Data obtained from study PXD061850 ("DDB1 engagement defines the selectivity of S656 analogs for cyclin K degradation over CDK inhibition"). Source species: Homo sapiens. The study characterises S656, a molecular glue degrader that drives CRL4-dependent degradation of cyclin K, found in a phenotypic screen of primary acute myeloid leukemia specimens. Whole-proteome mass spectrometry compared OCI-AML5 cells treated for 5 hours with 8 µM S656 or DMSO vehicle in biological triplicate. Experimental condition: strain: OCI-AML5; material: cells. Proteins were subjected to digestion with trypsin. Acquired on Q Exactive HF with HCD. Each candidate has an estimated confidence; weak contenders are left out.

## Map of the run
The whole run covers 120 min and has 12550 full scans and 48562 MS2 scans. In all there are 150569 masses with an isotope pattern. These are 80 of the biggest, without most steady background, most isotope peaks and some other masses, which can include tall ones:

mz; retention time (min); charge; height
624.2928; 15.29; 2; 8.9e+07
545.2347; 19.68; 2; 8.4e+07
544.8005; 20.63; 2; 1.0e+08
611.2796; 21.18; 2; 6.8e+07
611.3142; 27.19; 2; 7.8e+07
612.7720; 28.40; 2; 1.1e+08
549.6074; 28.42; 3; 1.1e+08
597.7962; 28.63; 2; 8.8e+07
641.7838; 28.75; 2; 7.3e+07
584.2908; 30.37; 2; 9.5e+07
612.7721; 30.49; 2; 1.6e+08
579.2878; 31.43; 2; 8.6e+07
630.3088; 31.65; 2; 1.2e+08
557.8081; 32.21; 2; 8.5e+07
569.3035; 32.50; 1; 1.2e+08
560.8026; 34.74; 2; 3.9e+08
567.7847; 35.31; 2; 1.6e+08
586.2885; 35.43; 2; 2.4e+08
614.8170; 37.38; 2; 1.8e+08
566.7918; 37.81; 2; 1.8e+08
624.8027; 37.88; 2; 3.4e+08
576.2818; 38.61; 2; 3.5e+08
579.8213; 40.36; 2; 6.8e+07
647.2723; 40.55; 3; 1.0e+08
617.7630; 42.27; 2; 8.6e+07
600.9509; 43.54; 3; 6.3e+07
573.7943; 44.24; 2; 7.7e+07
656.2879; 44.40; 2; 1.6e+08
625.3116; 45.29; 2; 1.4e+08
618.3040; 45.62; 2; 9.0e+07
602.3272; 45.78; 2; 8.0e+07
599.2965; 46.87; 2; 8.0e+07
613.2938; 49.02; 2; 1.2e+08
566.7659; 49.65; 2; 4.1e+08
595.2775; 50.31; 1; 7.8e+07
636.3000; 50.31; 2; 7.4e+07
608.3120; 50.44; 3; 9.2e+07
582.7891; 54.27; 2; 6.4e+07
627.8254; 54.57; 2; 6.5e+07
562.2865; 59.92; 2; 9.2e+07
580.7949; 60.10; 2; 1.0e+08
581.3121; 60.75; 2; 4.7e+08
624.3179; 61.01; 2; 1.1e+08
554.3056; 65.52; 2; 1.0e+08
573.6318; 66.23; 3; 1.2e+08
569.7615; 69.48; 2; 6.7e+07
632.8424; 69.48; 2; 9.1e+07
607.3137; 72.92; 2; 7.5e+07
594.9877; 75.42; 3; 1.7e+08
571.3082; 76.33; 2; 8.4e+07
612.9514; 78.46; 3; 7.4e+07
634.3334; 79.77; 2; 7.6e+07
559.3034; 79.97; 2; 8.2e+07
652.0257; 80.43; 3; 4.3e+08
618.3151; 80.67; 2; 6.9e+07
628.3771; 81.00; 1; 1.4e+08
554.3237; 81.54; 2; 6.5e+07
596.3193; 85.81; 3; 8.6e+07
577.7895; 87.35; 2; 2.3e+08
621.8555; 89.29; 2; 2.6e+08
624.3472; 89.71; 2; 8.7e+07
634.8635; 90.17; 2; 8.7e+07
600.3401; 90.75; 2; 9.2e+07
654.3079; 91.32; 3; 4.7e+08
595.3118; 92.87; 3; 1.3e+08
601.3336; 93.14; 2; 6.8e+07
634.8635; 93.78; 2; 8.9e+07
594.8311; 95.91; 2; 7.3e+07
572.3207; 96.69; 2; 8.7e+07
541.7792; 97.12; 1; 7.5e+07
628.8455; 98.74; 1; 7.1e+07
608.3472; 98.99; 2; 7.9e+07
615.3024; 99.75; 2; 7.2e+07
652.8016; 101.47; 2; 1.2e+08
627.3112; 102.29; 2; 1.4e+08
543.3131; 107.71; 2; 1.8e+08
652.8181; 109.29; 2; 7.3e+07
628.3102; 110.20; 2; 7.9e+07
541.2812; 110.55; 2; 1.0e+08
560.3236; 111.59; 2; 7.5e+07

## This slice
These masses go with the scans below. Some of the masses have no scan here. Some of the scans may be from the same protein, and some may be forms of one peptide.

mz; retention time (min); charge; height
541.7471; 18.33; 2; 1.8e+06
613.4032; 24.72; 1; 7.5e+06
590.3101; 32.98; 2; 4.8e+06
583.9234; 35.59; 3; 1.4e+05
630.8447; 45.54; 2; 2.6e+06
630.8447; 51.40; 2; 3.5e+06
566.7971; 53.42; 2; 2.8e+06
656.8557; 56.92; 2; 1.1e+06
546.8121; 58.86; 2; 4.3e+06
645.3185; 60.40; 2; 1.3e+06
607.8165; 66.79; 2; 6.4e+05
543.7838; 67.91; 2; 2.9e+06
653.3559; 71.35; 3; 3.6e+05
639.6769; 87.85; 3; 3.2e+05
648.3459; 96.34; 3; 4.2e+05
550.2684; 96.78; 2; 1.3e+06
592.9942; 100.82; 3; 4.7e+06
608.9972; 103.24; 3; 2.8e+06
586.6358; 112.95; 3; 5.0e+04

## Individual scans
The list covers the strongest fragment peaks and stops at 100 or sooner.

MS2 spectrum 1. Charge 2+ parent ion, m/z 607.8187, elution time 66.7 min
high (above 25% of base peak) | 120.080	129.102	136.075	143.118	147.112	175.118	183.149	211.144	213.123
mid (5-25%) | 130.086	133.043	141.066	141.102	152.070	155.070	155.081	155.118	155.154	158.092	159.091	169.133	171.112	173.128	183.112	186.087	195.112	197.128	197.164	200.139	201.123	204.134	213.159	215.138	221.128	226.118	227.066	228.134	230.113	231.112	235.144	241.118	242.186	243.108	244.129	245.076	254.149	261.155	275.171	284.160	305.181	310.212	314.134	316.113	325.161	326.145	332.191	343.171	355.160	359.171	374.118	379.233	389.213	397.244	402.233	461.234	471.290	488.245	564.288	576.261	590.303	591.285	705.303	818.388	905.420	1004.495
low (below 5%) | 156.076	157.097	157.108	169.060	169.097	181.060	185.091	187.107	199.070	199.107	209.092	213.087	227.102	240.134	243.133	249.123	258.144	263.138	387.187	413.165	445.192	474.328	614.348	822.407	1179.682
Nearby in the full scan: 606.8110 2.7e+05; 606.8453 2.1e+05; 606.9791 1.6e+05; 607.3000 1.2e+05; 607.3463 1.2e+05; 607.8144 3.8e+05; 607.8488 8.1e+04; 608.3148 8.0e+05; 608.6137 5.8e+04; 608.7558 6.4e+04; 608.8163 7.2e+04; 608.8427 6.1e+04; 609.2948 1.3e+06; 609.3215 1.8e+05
Explained peaks:
147.11 y1 +K
261.16 y2 +N
332.19 y3 +A
461.23 y4 +E
576.26 y5 +D
705.30 y6 +E
818.39 y7 +I
905.42 y8 +S
1004.50 y9 +V
211.14 b2 +(+26)-IA
310.21 b3 +V
397.24 b4 +S
129.10 y1-H2O
130.09 y1-NH3
244.13 y2-NH3
379.23 b4-H2O
183.15 a2
240.13 int(AVS-H2O)
258.14 int(AVS)
316.11 int(DEA)
374.12 int(EDE)
445.19 int(SIED)
First choice: (+26)-IAVSIEDEANK
Probability: 0.85
Other contenders: none close

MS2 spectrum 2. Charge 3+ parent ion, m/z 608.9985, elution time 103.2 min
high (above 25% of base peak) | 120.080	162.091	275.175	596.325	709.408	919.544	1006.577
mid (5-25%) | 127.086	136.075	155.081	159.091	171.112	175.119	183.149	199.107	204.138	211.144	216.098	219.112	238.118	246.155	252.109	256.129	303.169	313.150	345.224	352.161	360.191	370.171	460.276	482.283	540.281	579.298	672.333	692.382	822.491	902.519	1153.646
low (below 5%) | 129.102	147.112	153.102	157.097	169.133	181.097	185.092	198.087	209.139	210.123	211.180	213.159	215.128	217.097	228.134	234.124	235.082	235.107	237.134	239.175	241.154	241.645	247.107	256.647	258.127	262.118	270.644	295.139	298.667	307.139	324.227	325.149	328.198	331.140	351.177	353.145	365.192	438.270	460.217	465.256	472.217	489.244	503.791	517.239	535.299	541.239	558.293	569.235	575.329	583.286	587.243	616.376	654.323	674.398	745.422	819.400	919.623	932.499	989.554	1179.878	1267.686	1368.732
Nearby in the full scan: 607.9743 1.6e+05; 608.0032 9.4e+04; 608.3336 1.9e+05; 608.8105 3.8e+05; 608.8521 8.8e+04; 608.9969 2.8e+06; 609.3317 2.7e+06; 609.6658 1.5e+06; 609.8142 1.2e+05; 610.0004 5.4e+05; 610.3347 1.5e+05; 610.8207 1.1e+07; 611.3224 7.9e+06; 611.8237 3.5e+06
Explained peaks:
175.12 y1 +R
246.16 y2 +A
345.22 y3 +V
482.28 y4 +H
241.65 y4++
596.33 y5 +N
298.67 y5++
709.41 y6 +I
822.49 y7 +I
919.54 y8 +P
460.28 y8++
1006.58 y9 +S
503.79 y9++
1153.65 y10 +F
1267.69 y11 +N
1368.73 y12 +T
303.17 b2 +(+26)-LY
360.19 b3 +G
558.29 b5 +PT
672.33 b6 +N
819.40 b7 +F
328.20 y3-NH3
465.26 y4-NH3
579.30 y5-NH3
692.38 y6-NH3
902.52 y8-NH3
989.55 y9-NH3
540.28 b5-H2O
654.32 b6-H2O
275.18 a2
127.09 int(GP-CO)
155.08 int(GP)
157.10 int(SP-CO)
171.11 int(VA)
181.10 int(PT-H2O)
183.15 int(PI-CO)
185.09 int(SP)
198.09 int(TN-H2O)
199.11 int(PT)
209.14 int(HV-CO)
211.14 int(PI)
216.10 int(TN)
217.10 int(FS-H2O)
228.13 int(IN)
234.12 int(NF-CO)
235.11 int(FS)
237.13 int(HV)
238.12 int(GPT-H2O)
252.11 int(NH)
256.13 int(GPT)
262.12 int(NF)
295.14 int(PTN-H2O)
313.15 int(PTN)
324.23 int(PII)
351.18 int(NHV)
365.19 int(INH)
370.17 int(GPTN)
438.27 int(PIIN)
460.22 int(PTNF)
575.33 int(PIINH)
674.40 int(PIINHV)
120.08 imm(F)
136.08 imm(Y)
First choice: (+26)-LYGPTNFSPIINHVAR
Probability: 0.90
Other contenders: none close

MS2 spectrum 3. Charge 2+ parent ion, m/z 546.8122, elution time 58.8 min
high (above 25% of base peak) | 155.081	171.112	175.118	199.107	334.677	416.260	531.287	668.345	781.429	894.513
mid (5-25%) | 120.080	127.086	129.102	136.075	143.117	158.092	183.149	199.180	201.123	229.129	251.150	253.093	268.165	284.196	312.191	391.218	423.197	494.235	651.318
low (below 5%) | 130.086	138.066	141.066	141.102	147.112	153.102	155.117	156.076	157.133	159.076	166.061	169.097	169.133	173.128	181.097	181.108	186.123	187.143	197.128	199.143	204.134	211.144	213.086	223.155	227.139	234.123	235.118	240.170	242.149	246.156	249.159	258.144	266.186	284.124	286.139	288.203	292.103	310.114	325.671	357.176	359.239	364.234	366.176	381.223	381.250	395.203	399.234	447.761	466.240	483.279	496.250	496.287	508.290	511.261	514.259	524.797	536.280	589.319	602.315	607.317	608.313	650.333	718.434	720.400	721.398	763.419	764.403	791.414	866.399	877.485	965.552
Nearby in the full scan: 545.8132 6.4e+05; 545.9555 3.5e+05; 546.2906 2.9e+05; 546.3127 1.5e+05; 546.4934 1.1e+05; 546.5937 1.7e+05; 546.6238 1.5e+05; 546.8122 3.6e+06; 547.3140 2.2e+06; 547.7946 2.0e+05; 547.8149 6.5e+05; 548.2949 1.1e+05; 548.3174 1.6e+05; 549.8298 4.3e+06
Explained peaks:
175.12 y1 +R
246.16 y2 +A
359.24 y3 +L
416.26 y4 +G
531.29 y5 +D
668.35 y6 +H
334.68 y6++
781.43 y7 +I
391.22 y7++
894.51 y8 +L
447.76 y8++
965.55 y9 +A
483.28 y9++
199.11 b2 +(+26)-TA
312.19 b3 +L
158.09 y1-NH3
229.13 y2-NH3
399.23 y4-NH3
514.26 y5-NH3
650.33 y6-H2O
651.32 y6-NH3
325.67 y6-H2O++
763.42 y7-H2O
764.40 y7-NH3
877.49 y8-NH3
181.10 b2-H2O
171.11 a2
284.20 a3
223.16 int(IH-CO)
242.15 int(GLA)
251.15 int(IH)
253.09 int(HD)
286.14 int(DGL)
310.11 int(HDG)
357.18 int(DGLA)
364.23 int(LIH)
366.18 int(IHD)
423.20 int(IHDG)
First choice: (+26)-TALIHDGLAR
Probability: 0.90
Other contenders: none close

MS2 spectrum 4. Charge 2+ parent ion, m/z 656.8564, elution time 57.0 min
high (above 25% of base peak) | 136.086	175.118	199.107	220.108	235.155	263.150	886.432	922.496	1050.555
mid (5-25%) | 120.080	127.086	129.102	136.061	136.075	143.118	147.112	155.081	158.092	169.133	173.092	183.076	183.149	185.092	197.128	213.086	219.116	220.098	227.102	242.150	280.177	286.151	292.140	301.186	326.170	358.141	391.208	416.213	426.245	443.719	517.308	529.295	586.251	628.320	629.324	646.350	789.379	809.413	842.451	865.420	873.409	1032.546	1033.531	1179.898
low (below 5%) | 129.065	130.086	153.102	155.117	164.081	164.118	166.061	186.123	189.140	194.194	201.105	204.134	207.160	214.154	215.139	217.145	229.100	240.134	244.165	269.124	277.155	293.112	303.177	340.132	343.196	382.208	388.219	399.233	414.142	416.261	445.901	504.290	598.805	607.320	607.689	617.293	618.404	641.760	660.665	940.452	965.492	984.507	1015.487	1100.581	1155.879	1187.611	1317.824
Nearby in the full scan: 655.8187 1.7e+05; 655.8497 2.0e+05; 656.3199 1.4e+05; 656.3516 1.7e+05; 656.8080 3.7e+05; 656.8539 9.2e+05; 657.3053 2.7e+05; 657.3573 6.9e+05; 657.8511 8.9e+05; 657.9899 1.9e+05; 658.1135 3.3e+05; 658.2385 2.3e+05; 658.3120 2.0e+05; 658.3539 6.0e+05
Explained peaks:
175.12 y1 +R
303.18 y2 +Q
416.26 y3 +I
517.31 y4 +T
646.35 y5 +E
809.41 y6 +Y
922.50 y7 +L
1050.56 y8 +Q
1187.61 y9 +H
263.15 b2 +(+26)-VH
391.21 b3 +Q
504.29 b4 +L
158.09 y1-NH3
286.15 y2-NH3
399.23 y3-NH3
629.32 y5-NH3
1032.55 y8-H2O
1033.53 y8-NH3
235.16 a2
343.20 int(TIQ)
136.08 imm(Y)
First choice: (+26)-VHQLYETIQR
Probability: 0.85
Other contenders: none close

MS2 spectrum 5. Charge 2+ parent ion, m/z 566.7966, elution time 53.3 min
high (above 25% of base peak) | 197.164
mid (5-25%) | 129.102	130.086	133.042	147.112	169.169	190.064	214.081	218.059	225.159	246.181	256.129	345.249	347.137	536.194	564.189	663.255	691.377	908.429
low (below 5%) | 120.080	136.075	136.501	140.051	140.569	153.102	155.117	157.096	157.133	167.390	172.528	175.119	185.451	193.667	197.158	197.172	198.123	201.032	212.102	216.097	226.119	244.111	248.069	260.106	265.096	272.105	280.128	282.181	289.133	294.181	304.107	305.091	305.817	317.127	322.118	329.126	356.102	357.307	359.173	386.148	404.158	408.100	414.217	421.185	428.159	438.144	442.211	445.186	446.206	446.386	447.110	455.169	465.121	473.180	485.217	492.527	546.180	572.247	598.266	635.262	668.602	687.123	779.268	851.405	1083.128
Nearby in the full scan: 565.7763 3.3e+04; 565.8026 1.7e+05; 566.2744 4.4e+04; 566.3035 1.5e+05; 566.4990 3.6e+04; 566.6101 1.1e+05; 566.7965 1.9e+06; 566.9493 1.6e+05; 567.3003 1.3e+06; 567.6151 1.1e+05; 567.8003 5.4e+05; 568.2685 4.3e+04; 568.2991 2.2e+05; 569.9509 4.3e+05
Explained peaks:
147.11 y1 +K
246.18 y2 +V
345.25 y3 +V
691.38 y6 +SC(cam)V
851.41 y7 +C(cam)
908.43 y8 +G
225.16 b2 +(+26)-VV
282.18 b3 +G
442.21 b4 +C(cam)
129.10 y1-H2O
130.09 y1-NH3
446.21 y8-NH3++
197.16 a2
414.22 a4
157.10 int(VG)
190.06 int(GC(cam)-CO)
218.06 int(GC(cam))
248.07 int(C(cam)S)
260.11 int(C(cam)V)
305.09 int(GC(cam)S)
317.13 int(VGC(cam))
329.13 int(SC(cam)V-H2O)
347.14 int(SC(cam)V)
359.17 int(C(cam)VV)
404.16 int(VGC(cam)S)
408.10 int(C(cam)SC(cam))
465.12 int(GC(cam)SC(cam))
133.04 imm(C(cam))
First choice: (+26)-VVGC(cam)SC(cam)VVVK
Probability: 0.85
Other contenders: none close

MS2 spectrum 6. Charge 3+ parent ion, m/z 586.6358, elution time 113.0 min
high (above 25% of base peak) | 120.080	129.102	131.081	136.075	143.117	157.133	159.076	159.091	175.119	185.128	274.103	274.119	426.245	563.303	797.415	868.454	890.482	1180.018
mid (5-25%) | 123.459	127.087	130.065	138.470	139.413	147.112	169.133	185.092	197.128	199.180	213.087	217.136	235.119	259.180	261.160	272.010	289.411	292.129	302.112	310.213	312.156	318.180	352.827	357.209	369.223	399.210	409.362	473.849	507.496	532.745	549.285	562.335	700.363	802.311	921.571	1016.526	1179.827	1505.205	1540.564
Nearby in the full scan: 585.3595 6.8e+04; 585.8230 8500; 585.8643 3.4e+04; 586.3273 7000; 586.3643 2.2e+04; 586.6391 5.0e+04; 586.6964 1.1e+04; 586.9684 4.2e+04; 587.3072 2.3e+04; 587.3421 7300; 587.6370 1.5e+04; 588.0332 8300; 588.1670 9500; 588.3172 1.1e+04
Explained peaks:
175.12 y1 +R
369.22 y3 +PP
426.25 y4 +G
563.30 y5 +H
700.36 y6 +H
797.42 y7 +P
399.21 y7++
868.45 y8 +A
159.08 b2 +SA
274.10 b3 +D
131.08 a2
235.12 int(PH)
261.16 int(LF)
274.12 int(DW-CO)
302.11 int(DW)
318.18 int(GLF)
120.08 imm(F)
159.09 imm(W)
First choice: SADWLGLFAPHHGPPR
Probability: 0.99
Other contenders: none close

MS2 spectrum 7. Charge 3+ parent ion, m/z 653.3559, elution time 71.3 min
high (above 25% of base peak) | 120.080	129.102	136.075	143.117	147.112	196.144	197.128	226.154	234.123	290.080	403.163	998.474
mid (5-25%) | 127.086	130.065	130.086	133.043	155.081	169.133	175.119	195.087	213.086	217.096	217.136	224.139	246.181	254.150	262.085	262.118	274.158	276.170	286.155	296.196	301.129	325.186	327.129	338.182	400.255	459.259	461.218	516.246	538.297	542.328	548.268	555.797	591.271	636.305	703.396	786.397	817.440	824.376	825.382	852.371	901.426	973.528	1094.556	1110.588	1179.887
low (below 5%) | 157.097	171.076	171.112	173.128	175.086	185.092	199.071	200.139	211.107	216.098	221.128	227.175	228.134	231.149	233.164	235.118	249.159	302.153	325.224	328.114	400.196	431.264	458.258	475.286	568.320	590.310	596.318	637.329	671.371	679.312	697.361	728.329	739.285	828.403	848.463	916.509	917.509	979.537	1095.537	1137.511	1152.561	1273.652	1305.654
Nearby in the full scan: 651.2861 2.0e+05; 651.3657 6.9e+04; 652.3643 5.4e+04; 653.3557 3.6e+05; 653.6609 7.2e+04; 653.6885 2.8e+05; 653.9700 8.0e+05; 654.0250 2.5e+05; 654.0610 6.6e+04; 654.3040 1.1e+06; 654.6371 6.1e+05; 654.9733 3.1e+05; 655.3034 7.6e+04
Explained peaks:
147.11 y1 +K
246.18 y2 +V
475.29 y4 +QT
590.31 y5 +D
703.40 y6 +L
817.44 y7 +N
916.51 y8 +V
973.53 y9 +G
1110.59 y10 +H
555.80 y10++
1273.65 y11 +Y
637.33 y11++
262.12 b2 +NF
848.46 b7
129.10 y1-H2O
130.09 y1-NH3
458.26 y4-NH3
568.32 b5-H2O
234.12 a2
296.20 int(PVV)
325.22 int(KPV)
400.20 int(VYH)
459.26 int(PVVY)
596.32 int(PVVYH)
120.08 imm(F)
136.08 imm(Y)
917.51 y8 isotope
First choice: NFKPVVYHGVNLDQTVK
Probability: 0.99
Other contenders: none close

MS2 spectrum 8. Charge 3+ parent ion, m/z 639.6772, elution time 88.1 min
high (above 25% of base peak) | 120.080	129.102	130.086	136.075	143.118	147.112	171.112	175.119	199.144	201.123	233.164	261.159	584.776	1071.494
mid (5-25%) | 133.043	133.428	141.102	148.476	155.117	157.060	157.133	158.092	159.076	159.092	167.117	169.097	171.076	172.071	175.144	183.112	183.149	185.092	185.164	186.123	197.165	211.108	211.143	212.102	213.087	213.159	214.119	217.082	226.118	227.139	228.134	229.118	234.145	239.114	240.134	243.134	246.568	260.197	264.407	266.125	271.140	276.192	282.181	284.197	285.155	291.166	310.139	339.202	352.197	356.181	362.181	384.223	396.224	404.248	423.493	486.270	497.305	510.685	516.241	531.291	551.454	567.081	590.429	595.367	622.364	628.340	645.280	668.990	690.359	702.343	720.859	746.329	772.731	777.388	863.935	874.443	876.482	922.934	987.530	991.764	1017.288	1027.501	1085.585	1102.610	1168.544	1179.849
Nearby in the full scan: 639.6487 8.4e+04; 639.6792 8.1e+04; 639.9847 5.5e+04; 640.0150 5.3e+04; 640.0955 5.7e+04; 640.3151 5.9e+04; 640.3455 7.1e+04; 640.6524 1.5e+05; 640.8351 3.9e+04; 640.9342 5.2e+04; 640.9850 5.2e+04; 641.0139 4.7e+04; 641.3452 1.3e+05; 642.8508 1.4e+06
Explained peaks:
147.11 y1 +K
234.15 y2 +S
291.17 y3 +G
404.25 y4 +I
1102.61 y10
171.11 b2 +VA
284.20 b3 +L
497.31 b5 +NV
129.10 y1-H2O
130.09 y1-NH3
486.27 y9-NH3++
1085.59 y10-NH3
702.34 y13-NH3++
143.12 a2
133.04 imm(C(cam))
First choice: VALNVSC(cam)ANLLDKDIGSK
Probability: 0.90
Other contenders: none close

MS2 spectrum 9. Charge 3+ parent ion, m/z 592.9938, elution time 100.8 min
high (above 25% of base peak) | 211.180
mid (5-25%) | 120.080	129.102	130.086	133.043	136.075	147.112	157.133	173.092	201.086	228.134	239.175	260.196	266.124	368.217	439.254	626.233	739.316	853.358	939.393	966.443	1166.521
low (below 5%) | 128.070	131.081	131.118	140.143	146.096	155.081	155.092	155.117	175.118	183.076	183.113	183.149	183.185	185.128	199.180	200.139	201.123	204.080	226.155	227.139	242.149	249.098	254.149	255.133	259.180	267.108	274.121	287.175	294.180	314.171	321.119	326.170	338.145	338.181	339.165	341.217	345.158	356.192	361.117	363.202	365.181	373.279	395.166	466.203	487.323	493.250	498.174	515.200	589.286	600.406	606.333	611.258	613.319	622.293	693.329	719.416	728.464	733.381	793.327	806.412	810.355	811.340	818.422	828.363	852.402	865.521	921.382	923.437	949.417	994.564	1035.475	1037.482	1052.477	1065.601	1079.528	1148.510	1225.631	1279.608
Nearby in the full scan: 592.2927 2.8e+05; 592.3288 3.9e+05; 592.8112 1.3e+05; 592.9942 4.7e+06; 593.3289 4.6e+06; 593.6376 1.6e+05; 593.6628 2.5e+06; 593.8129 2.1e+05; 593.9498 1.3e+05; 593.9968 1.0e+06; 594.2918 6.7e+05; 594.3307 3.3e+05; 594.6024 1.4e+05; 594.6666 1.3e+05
Explained peaks:
147.11 y1 +K
260.20 y2 +I
373.28 y3 +L
487.32 y4 +N
600.41 y5 +I
728.46 y6 +Q
865.52 y7 +H
994.56 y8 +E
1065.60 y9 +A
1225.63 y10 +C(cam)
613.32 y10++
239.18 b2 +(+26)-LV
368.22 b3 +E
439.25 b4 +A
589.29 b10++
129.10 y1-H2O
130.09 y1-NH3
211.18 a2
157.13 int(AL-CO)
173.09 int(EA-CO)
183.08 int(EA-H2O)
185.13 int(AL)
200.14 int(IN-CO)
201.09 int(EA)
228.13 int(IN)
242.15 int(QI)
249.10 int(EH-H2O)
266.12 int(HQ)
267.11 int(EH)
274.12 int(LC(cam))
314.17 int(EAL)
338.15 int(AEH)
341.22 int(INL)
345.16 int(ALC(cam))
356.19 int(QIN)
361.12 int(C(cam)AE)
395.17 int(EHQ)
466.20 int(AEHQ)
493.25 int(HQIN)
498.17 int(C(cam)AEH)
133.04 imm(C(cam))
First choice: (+26)-LVEALC(cam)AEHQINLIK
Probability: 0.90
Other contenders: none close

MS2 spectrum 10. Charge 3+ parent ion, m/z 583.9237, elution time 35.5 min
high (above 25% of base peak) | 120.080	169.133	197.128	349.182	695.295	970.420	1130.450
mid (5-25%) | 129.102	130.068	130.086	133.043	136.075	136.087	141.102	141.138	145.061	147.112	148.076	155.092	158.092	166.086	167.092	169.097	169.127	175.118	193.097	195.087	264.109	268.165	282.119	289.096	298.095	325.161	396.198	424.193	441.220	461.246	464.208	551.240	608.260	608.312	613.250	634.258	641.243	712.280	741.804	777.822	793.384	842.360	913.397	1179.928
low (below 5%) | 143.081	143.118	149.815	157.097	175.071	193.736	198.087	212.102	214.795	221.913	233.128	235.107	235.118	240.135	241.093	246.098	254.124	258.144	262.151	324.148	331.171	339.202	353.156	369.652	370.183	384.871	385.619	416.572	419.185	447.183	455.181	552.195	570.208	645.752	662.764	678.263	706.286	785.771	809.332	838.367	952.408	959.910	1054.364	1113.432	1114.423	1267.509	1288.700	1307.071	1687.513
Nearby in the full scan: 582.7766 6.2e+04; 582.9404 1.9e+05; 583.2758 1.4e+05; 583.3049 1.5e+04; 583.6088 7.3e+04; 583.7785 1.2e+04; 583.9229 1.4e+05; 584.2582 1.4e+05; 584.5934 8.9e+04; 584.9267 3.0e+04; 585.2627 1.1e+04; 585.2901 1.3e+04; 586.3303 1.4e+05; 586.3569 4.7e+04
Explained peaks:
175.12 y1 +R
262.15 y2 +S
349.18 y3 +S
464.21 y4 +D
551.24 y5 +S
608.26 y6 +G
695.30 y7 +S
842.36 y8 +F
913.40 y9 +A
970.42 y10 +G
1130.45 y11 +C(cam)
1267.51 y12 +H
634.26 y12++
662.76 y13++ +G
706.29 y14++ +S
741.80 y15++ +A
197.13 b2 +(+26)-VA
268.17 b3 +A
339.20 b4 +A
419.19 b9++
158.09 y1-NH3
331.17 y3-H2O
447.18 y4-NH3
678.26 y7-NH3
952.41 y10-H2O
1113.43 y11-NH3
169.13 a2
143.08 int(AA)
145.06 int(SG)
167.09 int(GH-CO)
175.07 int(SS)
195.09 int(GH)
235.11 int(FS)
264.11 int(SGH-H2O)
282.12 int(SGH)
289.10 int(C(cam)GA)
298.10 int(HC(cam))
353.16 int(ASGH)
120.08 imm(F)
133.04 imm(C(cam))
First choice: (+26)-VAAASGHC(cam)GAFSGSDSSR
Probability: 0.90
Other contenders: none close

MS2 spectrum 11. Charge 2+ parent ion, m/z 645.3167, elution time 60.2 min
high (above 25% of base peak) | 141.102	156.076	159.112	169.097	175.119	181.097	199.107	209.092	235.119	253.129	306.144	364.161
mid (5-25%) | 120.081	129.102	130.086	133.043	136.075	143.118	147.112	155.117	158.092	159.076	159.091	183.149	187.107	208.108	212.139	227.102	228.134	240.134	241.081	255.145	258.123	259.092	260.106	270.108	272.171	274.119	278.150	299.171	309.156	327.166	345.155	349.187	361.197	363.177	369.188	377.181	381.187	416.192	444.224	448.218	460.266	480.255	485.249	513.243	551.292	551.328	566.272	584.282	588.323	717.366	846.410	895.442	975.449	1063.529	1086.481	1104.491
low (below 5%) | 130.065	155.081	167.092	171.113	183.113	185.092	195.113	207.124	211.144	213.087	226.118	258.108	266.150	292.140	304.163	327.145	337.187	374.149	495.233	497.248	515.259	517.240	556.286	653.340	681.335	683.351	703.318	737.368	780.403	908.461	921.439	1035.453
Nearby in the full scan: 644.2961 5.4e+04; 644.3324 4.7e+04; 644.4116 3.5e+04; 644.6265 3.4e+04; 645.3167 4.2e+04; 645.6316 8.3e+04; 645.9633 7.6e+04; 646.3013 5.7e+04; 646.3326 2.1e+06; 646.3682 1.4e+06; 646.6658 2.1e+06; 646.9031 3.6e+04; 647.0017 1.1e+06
Explained peaks:
156.08 y1 +H
253.13 y2 +P
381.19 y3 +Q
480.26 y4 +V
551.29 y5 +A
737.37 y6 +W
369.19 y6++
895.44 y8 +AS
1063.53 y10 +PA
227.10 b2 +EP
235.12 y2-H2O
363.18 y3-H2O
364.16 y3-NH3
209.09 b2-H2O
306.14 b3-H2O
377.18 b4-H2O
199.11 a2
240.13 int(PAA)
266.15 int(PPA)
299.17 int(AVQ)
327.15 int(ASW-H2O)
327.17 int(PAAS)
337.19 int(PPAA)
345.16 int(ASW)
416.19 int(AASW)
444.22 int(SWAV)
485.25 int(WAVQ)
513.24 int(PAASW)
584.28 int(PAASWA)
159.09 imm(W)
First choice: EPPAASWAVQPH
Probability: 0.99
Other contenders: none close

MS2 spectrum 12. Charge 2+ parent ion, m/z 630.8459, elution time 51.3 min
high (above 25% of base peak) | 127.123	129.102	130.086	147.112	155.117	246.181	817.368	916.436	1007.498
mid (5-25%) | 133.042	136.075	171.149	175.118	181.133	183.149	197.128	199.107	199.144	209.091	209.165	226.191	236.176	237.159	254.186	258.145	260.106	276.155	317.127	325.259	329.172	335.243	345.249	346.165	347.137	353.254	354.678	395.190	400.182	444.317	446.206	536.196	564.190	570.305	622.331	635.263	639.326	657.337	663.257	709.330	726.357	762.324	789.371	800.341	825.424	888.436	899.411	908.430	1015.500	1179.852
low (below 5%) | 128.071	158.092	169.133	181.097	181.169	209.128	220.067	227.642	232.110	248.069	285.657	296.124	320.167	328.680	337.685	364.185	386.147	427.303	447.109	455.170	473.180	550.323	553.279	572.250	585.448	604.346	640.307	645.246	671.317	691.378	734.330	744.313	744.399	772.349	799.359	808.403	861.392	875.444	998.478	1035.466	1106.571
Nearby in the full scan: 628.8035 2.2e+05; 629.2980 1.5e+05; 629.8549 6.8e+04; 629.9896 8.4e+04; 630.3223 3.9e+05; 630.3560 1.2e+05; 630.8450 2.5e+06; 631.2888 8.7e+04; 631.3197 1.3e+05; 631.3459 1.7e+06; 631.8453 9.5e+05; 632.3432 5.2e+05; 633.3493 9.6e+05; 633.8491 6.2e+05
Compared with scan 5, this peptide measures about 128.10 Da heavier. The peaks in common include scan 5's y1, y2, y3, y6 and y8. Moved by the same mass: scan 5's b2 to 353.25 (b3 here), b4 to 570.31 (b5 here).
Explained peaks:
147.11 y1 +K
246.18 y2 +V
345.25 y3 +V
444.32 y4 +V
604.35 y5 +C(cam)
691.38 y6 +S
908.43 y8 +GC(cam)
1007.50 y9 +V
1106.57 y10 +V
155.12 b1 +(+26)-K
254.19 b2 +V
353.25 b3 +V
570.31 b5 +GC(cam)
285.66 b5++
657.34 b6 +S
329.17 b6++
817.37 b7 +C(cam)
916.44 b8 +V
1015.50 b9 +V
129.10 y1-H2O
130.09 y1-NH3
446.21 y8-NH3++
236.18 b2-H2O
237.16 b2-NH3
335.24 b3-H2O
553.28 b5-NH3
639.33 b6-H2O
640.31 b6-NH3
320.17 b6-H2O++
799.36 b7-H2O
800.34 b7-NH3
400.18 b7-H2O++
899.41 b8-NH3
998.48 b9-NH3
127.12 a1
226.19 a2
325.26 a3
789.37 a7
888.44 a8
622.33 prec-NH3++
171.15 int(VV-CO)
199.14 int(VV)
232.11 int(C(cam)V-CO)
248.07 int(C(cam)S)
260.11 int(C(cam)V)
317.13 int(VGC(cam))
347.14 int(SC(cam)V)
133.04 imm(C(cam))
First choice: (+26)-KVVGC(cam)SC(cam)VVVK
Probability: 0.90
Other contenders: none close

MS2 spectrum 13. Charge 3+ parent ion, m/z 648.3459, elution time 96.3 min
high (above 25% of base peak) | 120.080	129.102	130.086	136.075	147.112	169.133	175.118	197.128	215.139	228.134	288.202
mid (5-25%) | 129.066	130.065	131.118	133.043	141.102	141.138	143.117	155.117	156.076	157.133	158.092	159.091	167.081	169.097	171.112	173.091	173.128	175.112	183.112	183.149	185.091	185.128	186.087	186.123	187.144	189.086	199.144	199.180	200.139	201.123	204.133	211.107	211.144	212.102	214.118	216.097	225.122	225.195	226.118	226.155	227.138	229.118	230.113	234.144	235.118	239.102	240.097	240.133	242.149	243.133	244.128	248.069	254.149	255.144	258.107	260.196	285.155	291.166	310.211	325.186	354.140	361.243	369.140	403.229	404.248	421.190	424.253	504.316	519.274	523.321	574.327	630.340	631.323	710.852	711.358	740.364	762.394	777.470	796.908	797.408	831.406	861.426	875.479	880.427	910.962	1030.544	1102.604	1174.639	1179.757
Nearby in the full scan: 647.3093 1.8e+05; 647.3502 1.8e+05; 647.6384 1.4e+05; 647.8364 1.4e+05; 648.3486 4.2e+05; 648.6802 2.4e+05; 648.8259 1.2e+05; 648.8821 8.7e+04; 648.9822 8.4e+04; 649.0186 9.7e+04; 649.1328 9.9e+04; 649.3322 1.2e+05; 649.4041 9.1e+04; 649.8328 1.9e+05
Against scan 8, the neutral mass is about 26.01 Da heavier. The peaks in common include scan 8's y1, y2, y3, y4 and y10. Moved by the same mass: that scan's b3 to 310.21, b5 to 523.32.
Explained peaks:
147.11 y1 +K
234.14 y2 +S
291.17 y3 +G
404.25 y4 +I
519.27 y5 +D
762.39 y7 +DK
875.48 y8 +L
1102.60 y10 +NL
710.85 y13++ +SC(cam)A
197.13 b2 +(+26)-VA
310.21 b3 +L
424.25 b4 +N
523.32 b5 +V
129.10 y1-H2O
130.09 y1-NH3
630.34 y6-NH3
169.13 a2
133.04 imm(C(cam))
711.36 y13++ isotope
First choice: (+26)-VALNVSC(cam)ANLLDKDIGSK
Probability: 0.90
Other contenders: none close

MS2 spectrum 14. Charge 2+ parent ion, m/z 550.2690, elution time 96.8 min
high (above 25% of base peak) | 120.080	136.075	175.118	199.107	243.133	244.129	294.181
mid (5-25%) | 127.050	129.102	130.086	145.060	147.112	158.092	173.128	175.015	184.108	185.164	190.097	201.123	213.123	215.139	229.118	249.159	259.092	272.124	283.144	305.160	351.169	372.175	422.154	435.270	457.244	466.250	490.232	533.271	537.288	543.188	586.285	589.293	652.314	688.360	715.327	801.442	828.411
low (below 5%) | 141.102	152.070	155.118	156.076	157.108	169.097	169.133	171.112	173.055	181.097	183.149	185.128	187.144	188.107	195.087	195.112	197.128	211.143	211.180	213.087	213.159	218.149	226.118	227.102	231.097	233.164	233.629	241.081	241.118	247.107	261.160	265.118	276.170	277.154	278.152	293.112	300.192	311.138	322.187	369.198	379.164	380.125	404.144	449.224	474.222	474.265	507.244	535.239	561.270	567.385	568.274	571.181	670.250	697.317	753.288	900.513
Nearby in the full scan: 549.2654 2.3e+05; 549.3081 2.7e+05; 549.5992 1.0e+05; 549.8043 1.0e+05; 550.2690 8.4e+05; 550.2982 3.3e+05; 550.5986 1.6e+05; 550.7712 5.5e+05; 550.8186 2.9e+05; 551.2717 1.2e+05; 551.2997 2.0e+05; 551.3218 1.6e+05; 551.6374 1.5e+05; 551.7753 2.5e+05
Explained peaks:
147.11 y1 +K
294.18 y2 +F
457.24 y3 +Y
586.29 y4 +E
715.33 y5 +E
828.41 y6 +I
173.06 b1 +(cam)-D
272.12 b2 +V
129.10 y1-H2O
130.09 y1-NH3
276.17 y2-H2O
277.15 y2-NH3
568.27 y4-H2O
697.32 y5-H2O
145.06 a1
244.13 a2
372.18 int(IEE)
404.14 int(EEY-H2O)
422.15 int(EEY)
535.24 int(IEEY)
120.08 imm(F)
136.08 imm(Y)
First choice: (cam)-DVIEEYFK
Probability: 0.90
Other contenders: none close

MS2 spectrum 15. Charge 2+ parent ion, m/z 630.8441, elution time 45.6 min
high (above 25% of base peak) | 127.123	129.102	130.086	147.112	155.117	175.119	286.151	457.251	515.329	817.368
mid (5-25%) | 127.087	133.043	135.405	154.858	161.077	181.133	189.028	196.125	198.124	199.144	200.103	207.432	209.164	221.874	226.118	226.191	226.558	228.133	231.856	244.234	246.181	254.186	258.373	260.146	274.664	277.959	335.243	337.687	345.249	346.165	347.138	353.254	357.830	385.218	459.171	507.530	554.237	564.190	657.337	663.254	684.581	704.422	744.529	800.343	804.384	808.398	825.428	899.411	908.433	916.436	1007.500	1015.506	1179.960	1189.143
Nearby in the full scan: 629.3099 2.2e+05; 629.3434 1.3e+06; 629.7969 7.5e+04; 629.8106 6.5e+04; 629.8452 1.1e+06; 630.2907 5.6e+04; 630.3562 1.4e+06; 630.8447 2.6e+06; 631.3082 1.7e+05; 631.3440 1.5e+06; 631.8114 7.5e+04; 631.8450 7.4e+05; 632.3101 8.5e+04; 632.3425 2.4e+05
Same precursor as scan 12, but 6 min earlier. The peaks in common include that scan's b7, b8, b9, y1, y2, y3, y8 and y9.
Explained peaks:
147.11 y1 +K
246.18 y2 +V
345.25 y3 +V
908.43 y8
1007.50 y9 +V
155.12 b1 +(+26)-K
254.19 b2 +V
353.25 b3 +V
657.34 b6 +GC(cam)S
817.37 b7 +C(cam)
916.44 b8 +V
1015.51 b9 +V
129.10 y1-H2O
130.09 y1-NH3
335.24 b3-H2O
800.34 b7-NH3
899.41 b8-NH3
127.12 a1
226.19 a2
199.14 int(VV)
347.14 int(SC(cam)V)
133.04 imm(C(cam))
First choice: (+26)-KVVGC(cam)SC(cam)VVVK
Probability: 0.85
Other contenders: none close

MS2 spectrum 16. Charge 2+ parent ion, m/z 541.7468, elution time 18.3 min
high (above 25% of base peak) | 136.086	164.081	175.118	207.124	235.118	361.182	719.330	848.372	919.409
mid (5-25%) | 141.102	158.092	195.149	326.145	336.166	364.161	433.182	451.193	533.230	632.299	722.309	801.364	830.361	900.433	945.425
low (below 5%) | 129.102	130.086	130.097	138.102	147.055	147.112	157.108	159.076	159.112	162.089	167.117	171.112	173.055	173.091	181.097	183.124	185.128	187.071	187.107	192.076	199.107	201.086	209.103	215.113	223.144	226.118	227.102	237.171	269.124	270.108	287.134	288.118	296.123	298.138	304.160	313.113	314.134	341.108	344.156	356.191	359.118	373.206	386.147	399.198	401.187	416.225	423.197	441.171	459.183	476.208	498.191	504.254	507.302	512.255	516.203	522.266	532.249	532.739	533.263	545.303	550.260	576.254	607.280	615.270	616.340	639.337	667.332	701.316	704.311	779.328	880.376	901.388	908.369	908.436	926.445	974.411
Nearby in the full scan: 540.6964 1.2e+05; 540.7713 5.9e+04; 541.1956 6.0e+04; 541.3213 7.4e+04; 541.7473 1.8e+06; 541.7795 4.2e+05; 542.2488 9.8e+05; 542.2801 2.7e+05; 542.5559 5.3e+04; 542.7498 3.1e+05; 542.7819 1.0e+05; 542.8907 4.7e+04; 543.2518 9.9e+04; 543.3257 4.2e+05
Explained peaks:
175.12 y1 +R
304.16 y2 +E
361.18 y3 +G
476.21 y4 +D
533.23 y5 +G
550.26 b5
607.28 b6 +G
722.31 b7 +D
779.33 b8 +G
908.37 b9 +E
157.11 y1-H2O
158.09 y1-NH3
287.13 y2-NH3
344.16 y3-NH3
459.18 y4-NH3
516.20 y5-NH3
532.25 b5-H2O
522.27 a5
880.38 a9
532.74 prec-H2O++
270.11 int(PGD)
359.12 int(GDGE)
451.19 int(EHSP)
First choice: VEHSPGDGER
Probability: 0.95
Other contenders: none close

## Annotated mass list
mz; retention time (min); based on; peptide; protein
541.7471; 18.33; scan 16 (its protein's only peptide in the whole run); VEHSPGDGER; ATG2A (rests on one peptide)
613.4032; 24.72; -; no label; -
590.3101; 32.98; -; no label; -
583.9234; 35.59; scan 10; (+26)-VAAASGHC(cam)GAFSGSDSSR; FAM120A
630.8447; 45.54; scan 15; (+26)-KVVGC(cam)SC(cam)VVVK; RPS12
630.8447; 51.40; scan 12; (+26)-KVVGC(cam)SC(cam)VVVK; RPS12
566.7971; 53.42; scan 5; (+26)-VVGC(cam)SC(cam)VVVK; RPS12
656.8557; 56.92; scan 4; (+26)-VHQLYETIQR; DCTN2
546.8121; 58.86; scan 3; (+26)-TALIHDGLAR; RPS12
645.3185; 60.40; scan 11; EPPAASWAVQPH; PM20D2
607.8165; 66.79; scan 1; (+26)-IAVSIEDEANK; FAM120A
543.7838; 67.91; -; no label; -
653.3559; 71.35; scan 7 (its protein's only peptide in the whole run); NFKPVVYHGVNLDQTVK; C2orf76 (rests on one peptide)
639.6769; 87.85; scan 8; VALNVSC(cam)ANLLDKDIGSK; CPNE3
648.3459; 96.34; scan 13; (+26)-VALNVSC(cam)ANLLDKDIGSK; CPNE3
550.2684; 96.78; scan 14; (cam)-DVIEEYFK; RPS12
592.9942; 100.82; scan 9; (+26)-LVEALC(cam)AEHQINLIK; RPS12
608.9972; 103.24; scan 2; (+26)-LYGPTNFSPIINHVAR; CPNE3
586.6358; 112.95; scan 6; SADWLGLFAPHHGPPR; NUDT19

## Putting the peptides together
- Scans 1 and 10: 2 peptides of Constitutive coactivator of PPAR-gamma-like protein 1 (FAM120A, Q9NZB2). These scans cover residues 583-593 and 912-929 of its 1118 residues.
- Scans 2, 8 and 13: 2 peptides of Copine-3 (CPNE3, O75131). These scans cover residues 9-26 and 391-406 of its 537 residues.
- Scans 3, 5, 9, 12, 14 and 15: 5 peptides of Small ribosomal subunit protein eS12 (RPS12, P25398). These scans cover residues 24-33, 64-78, 102-112 and 122-129 of its 132 residues.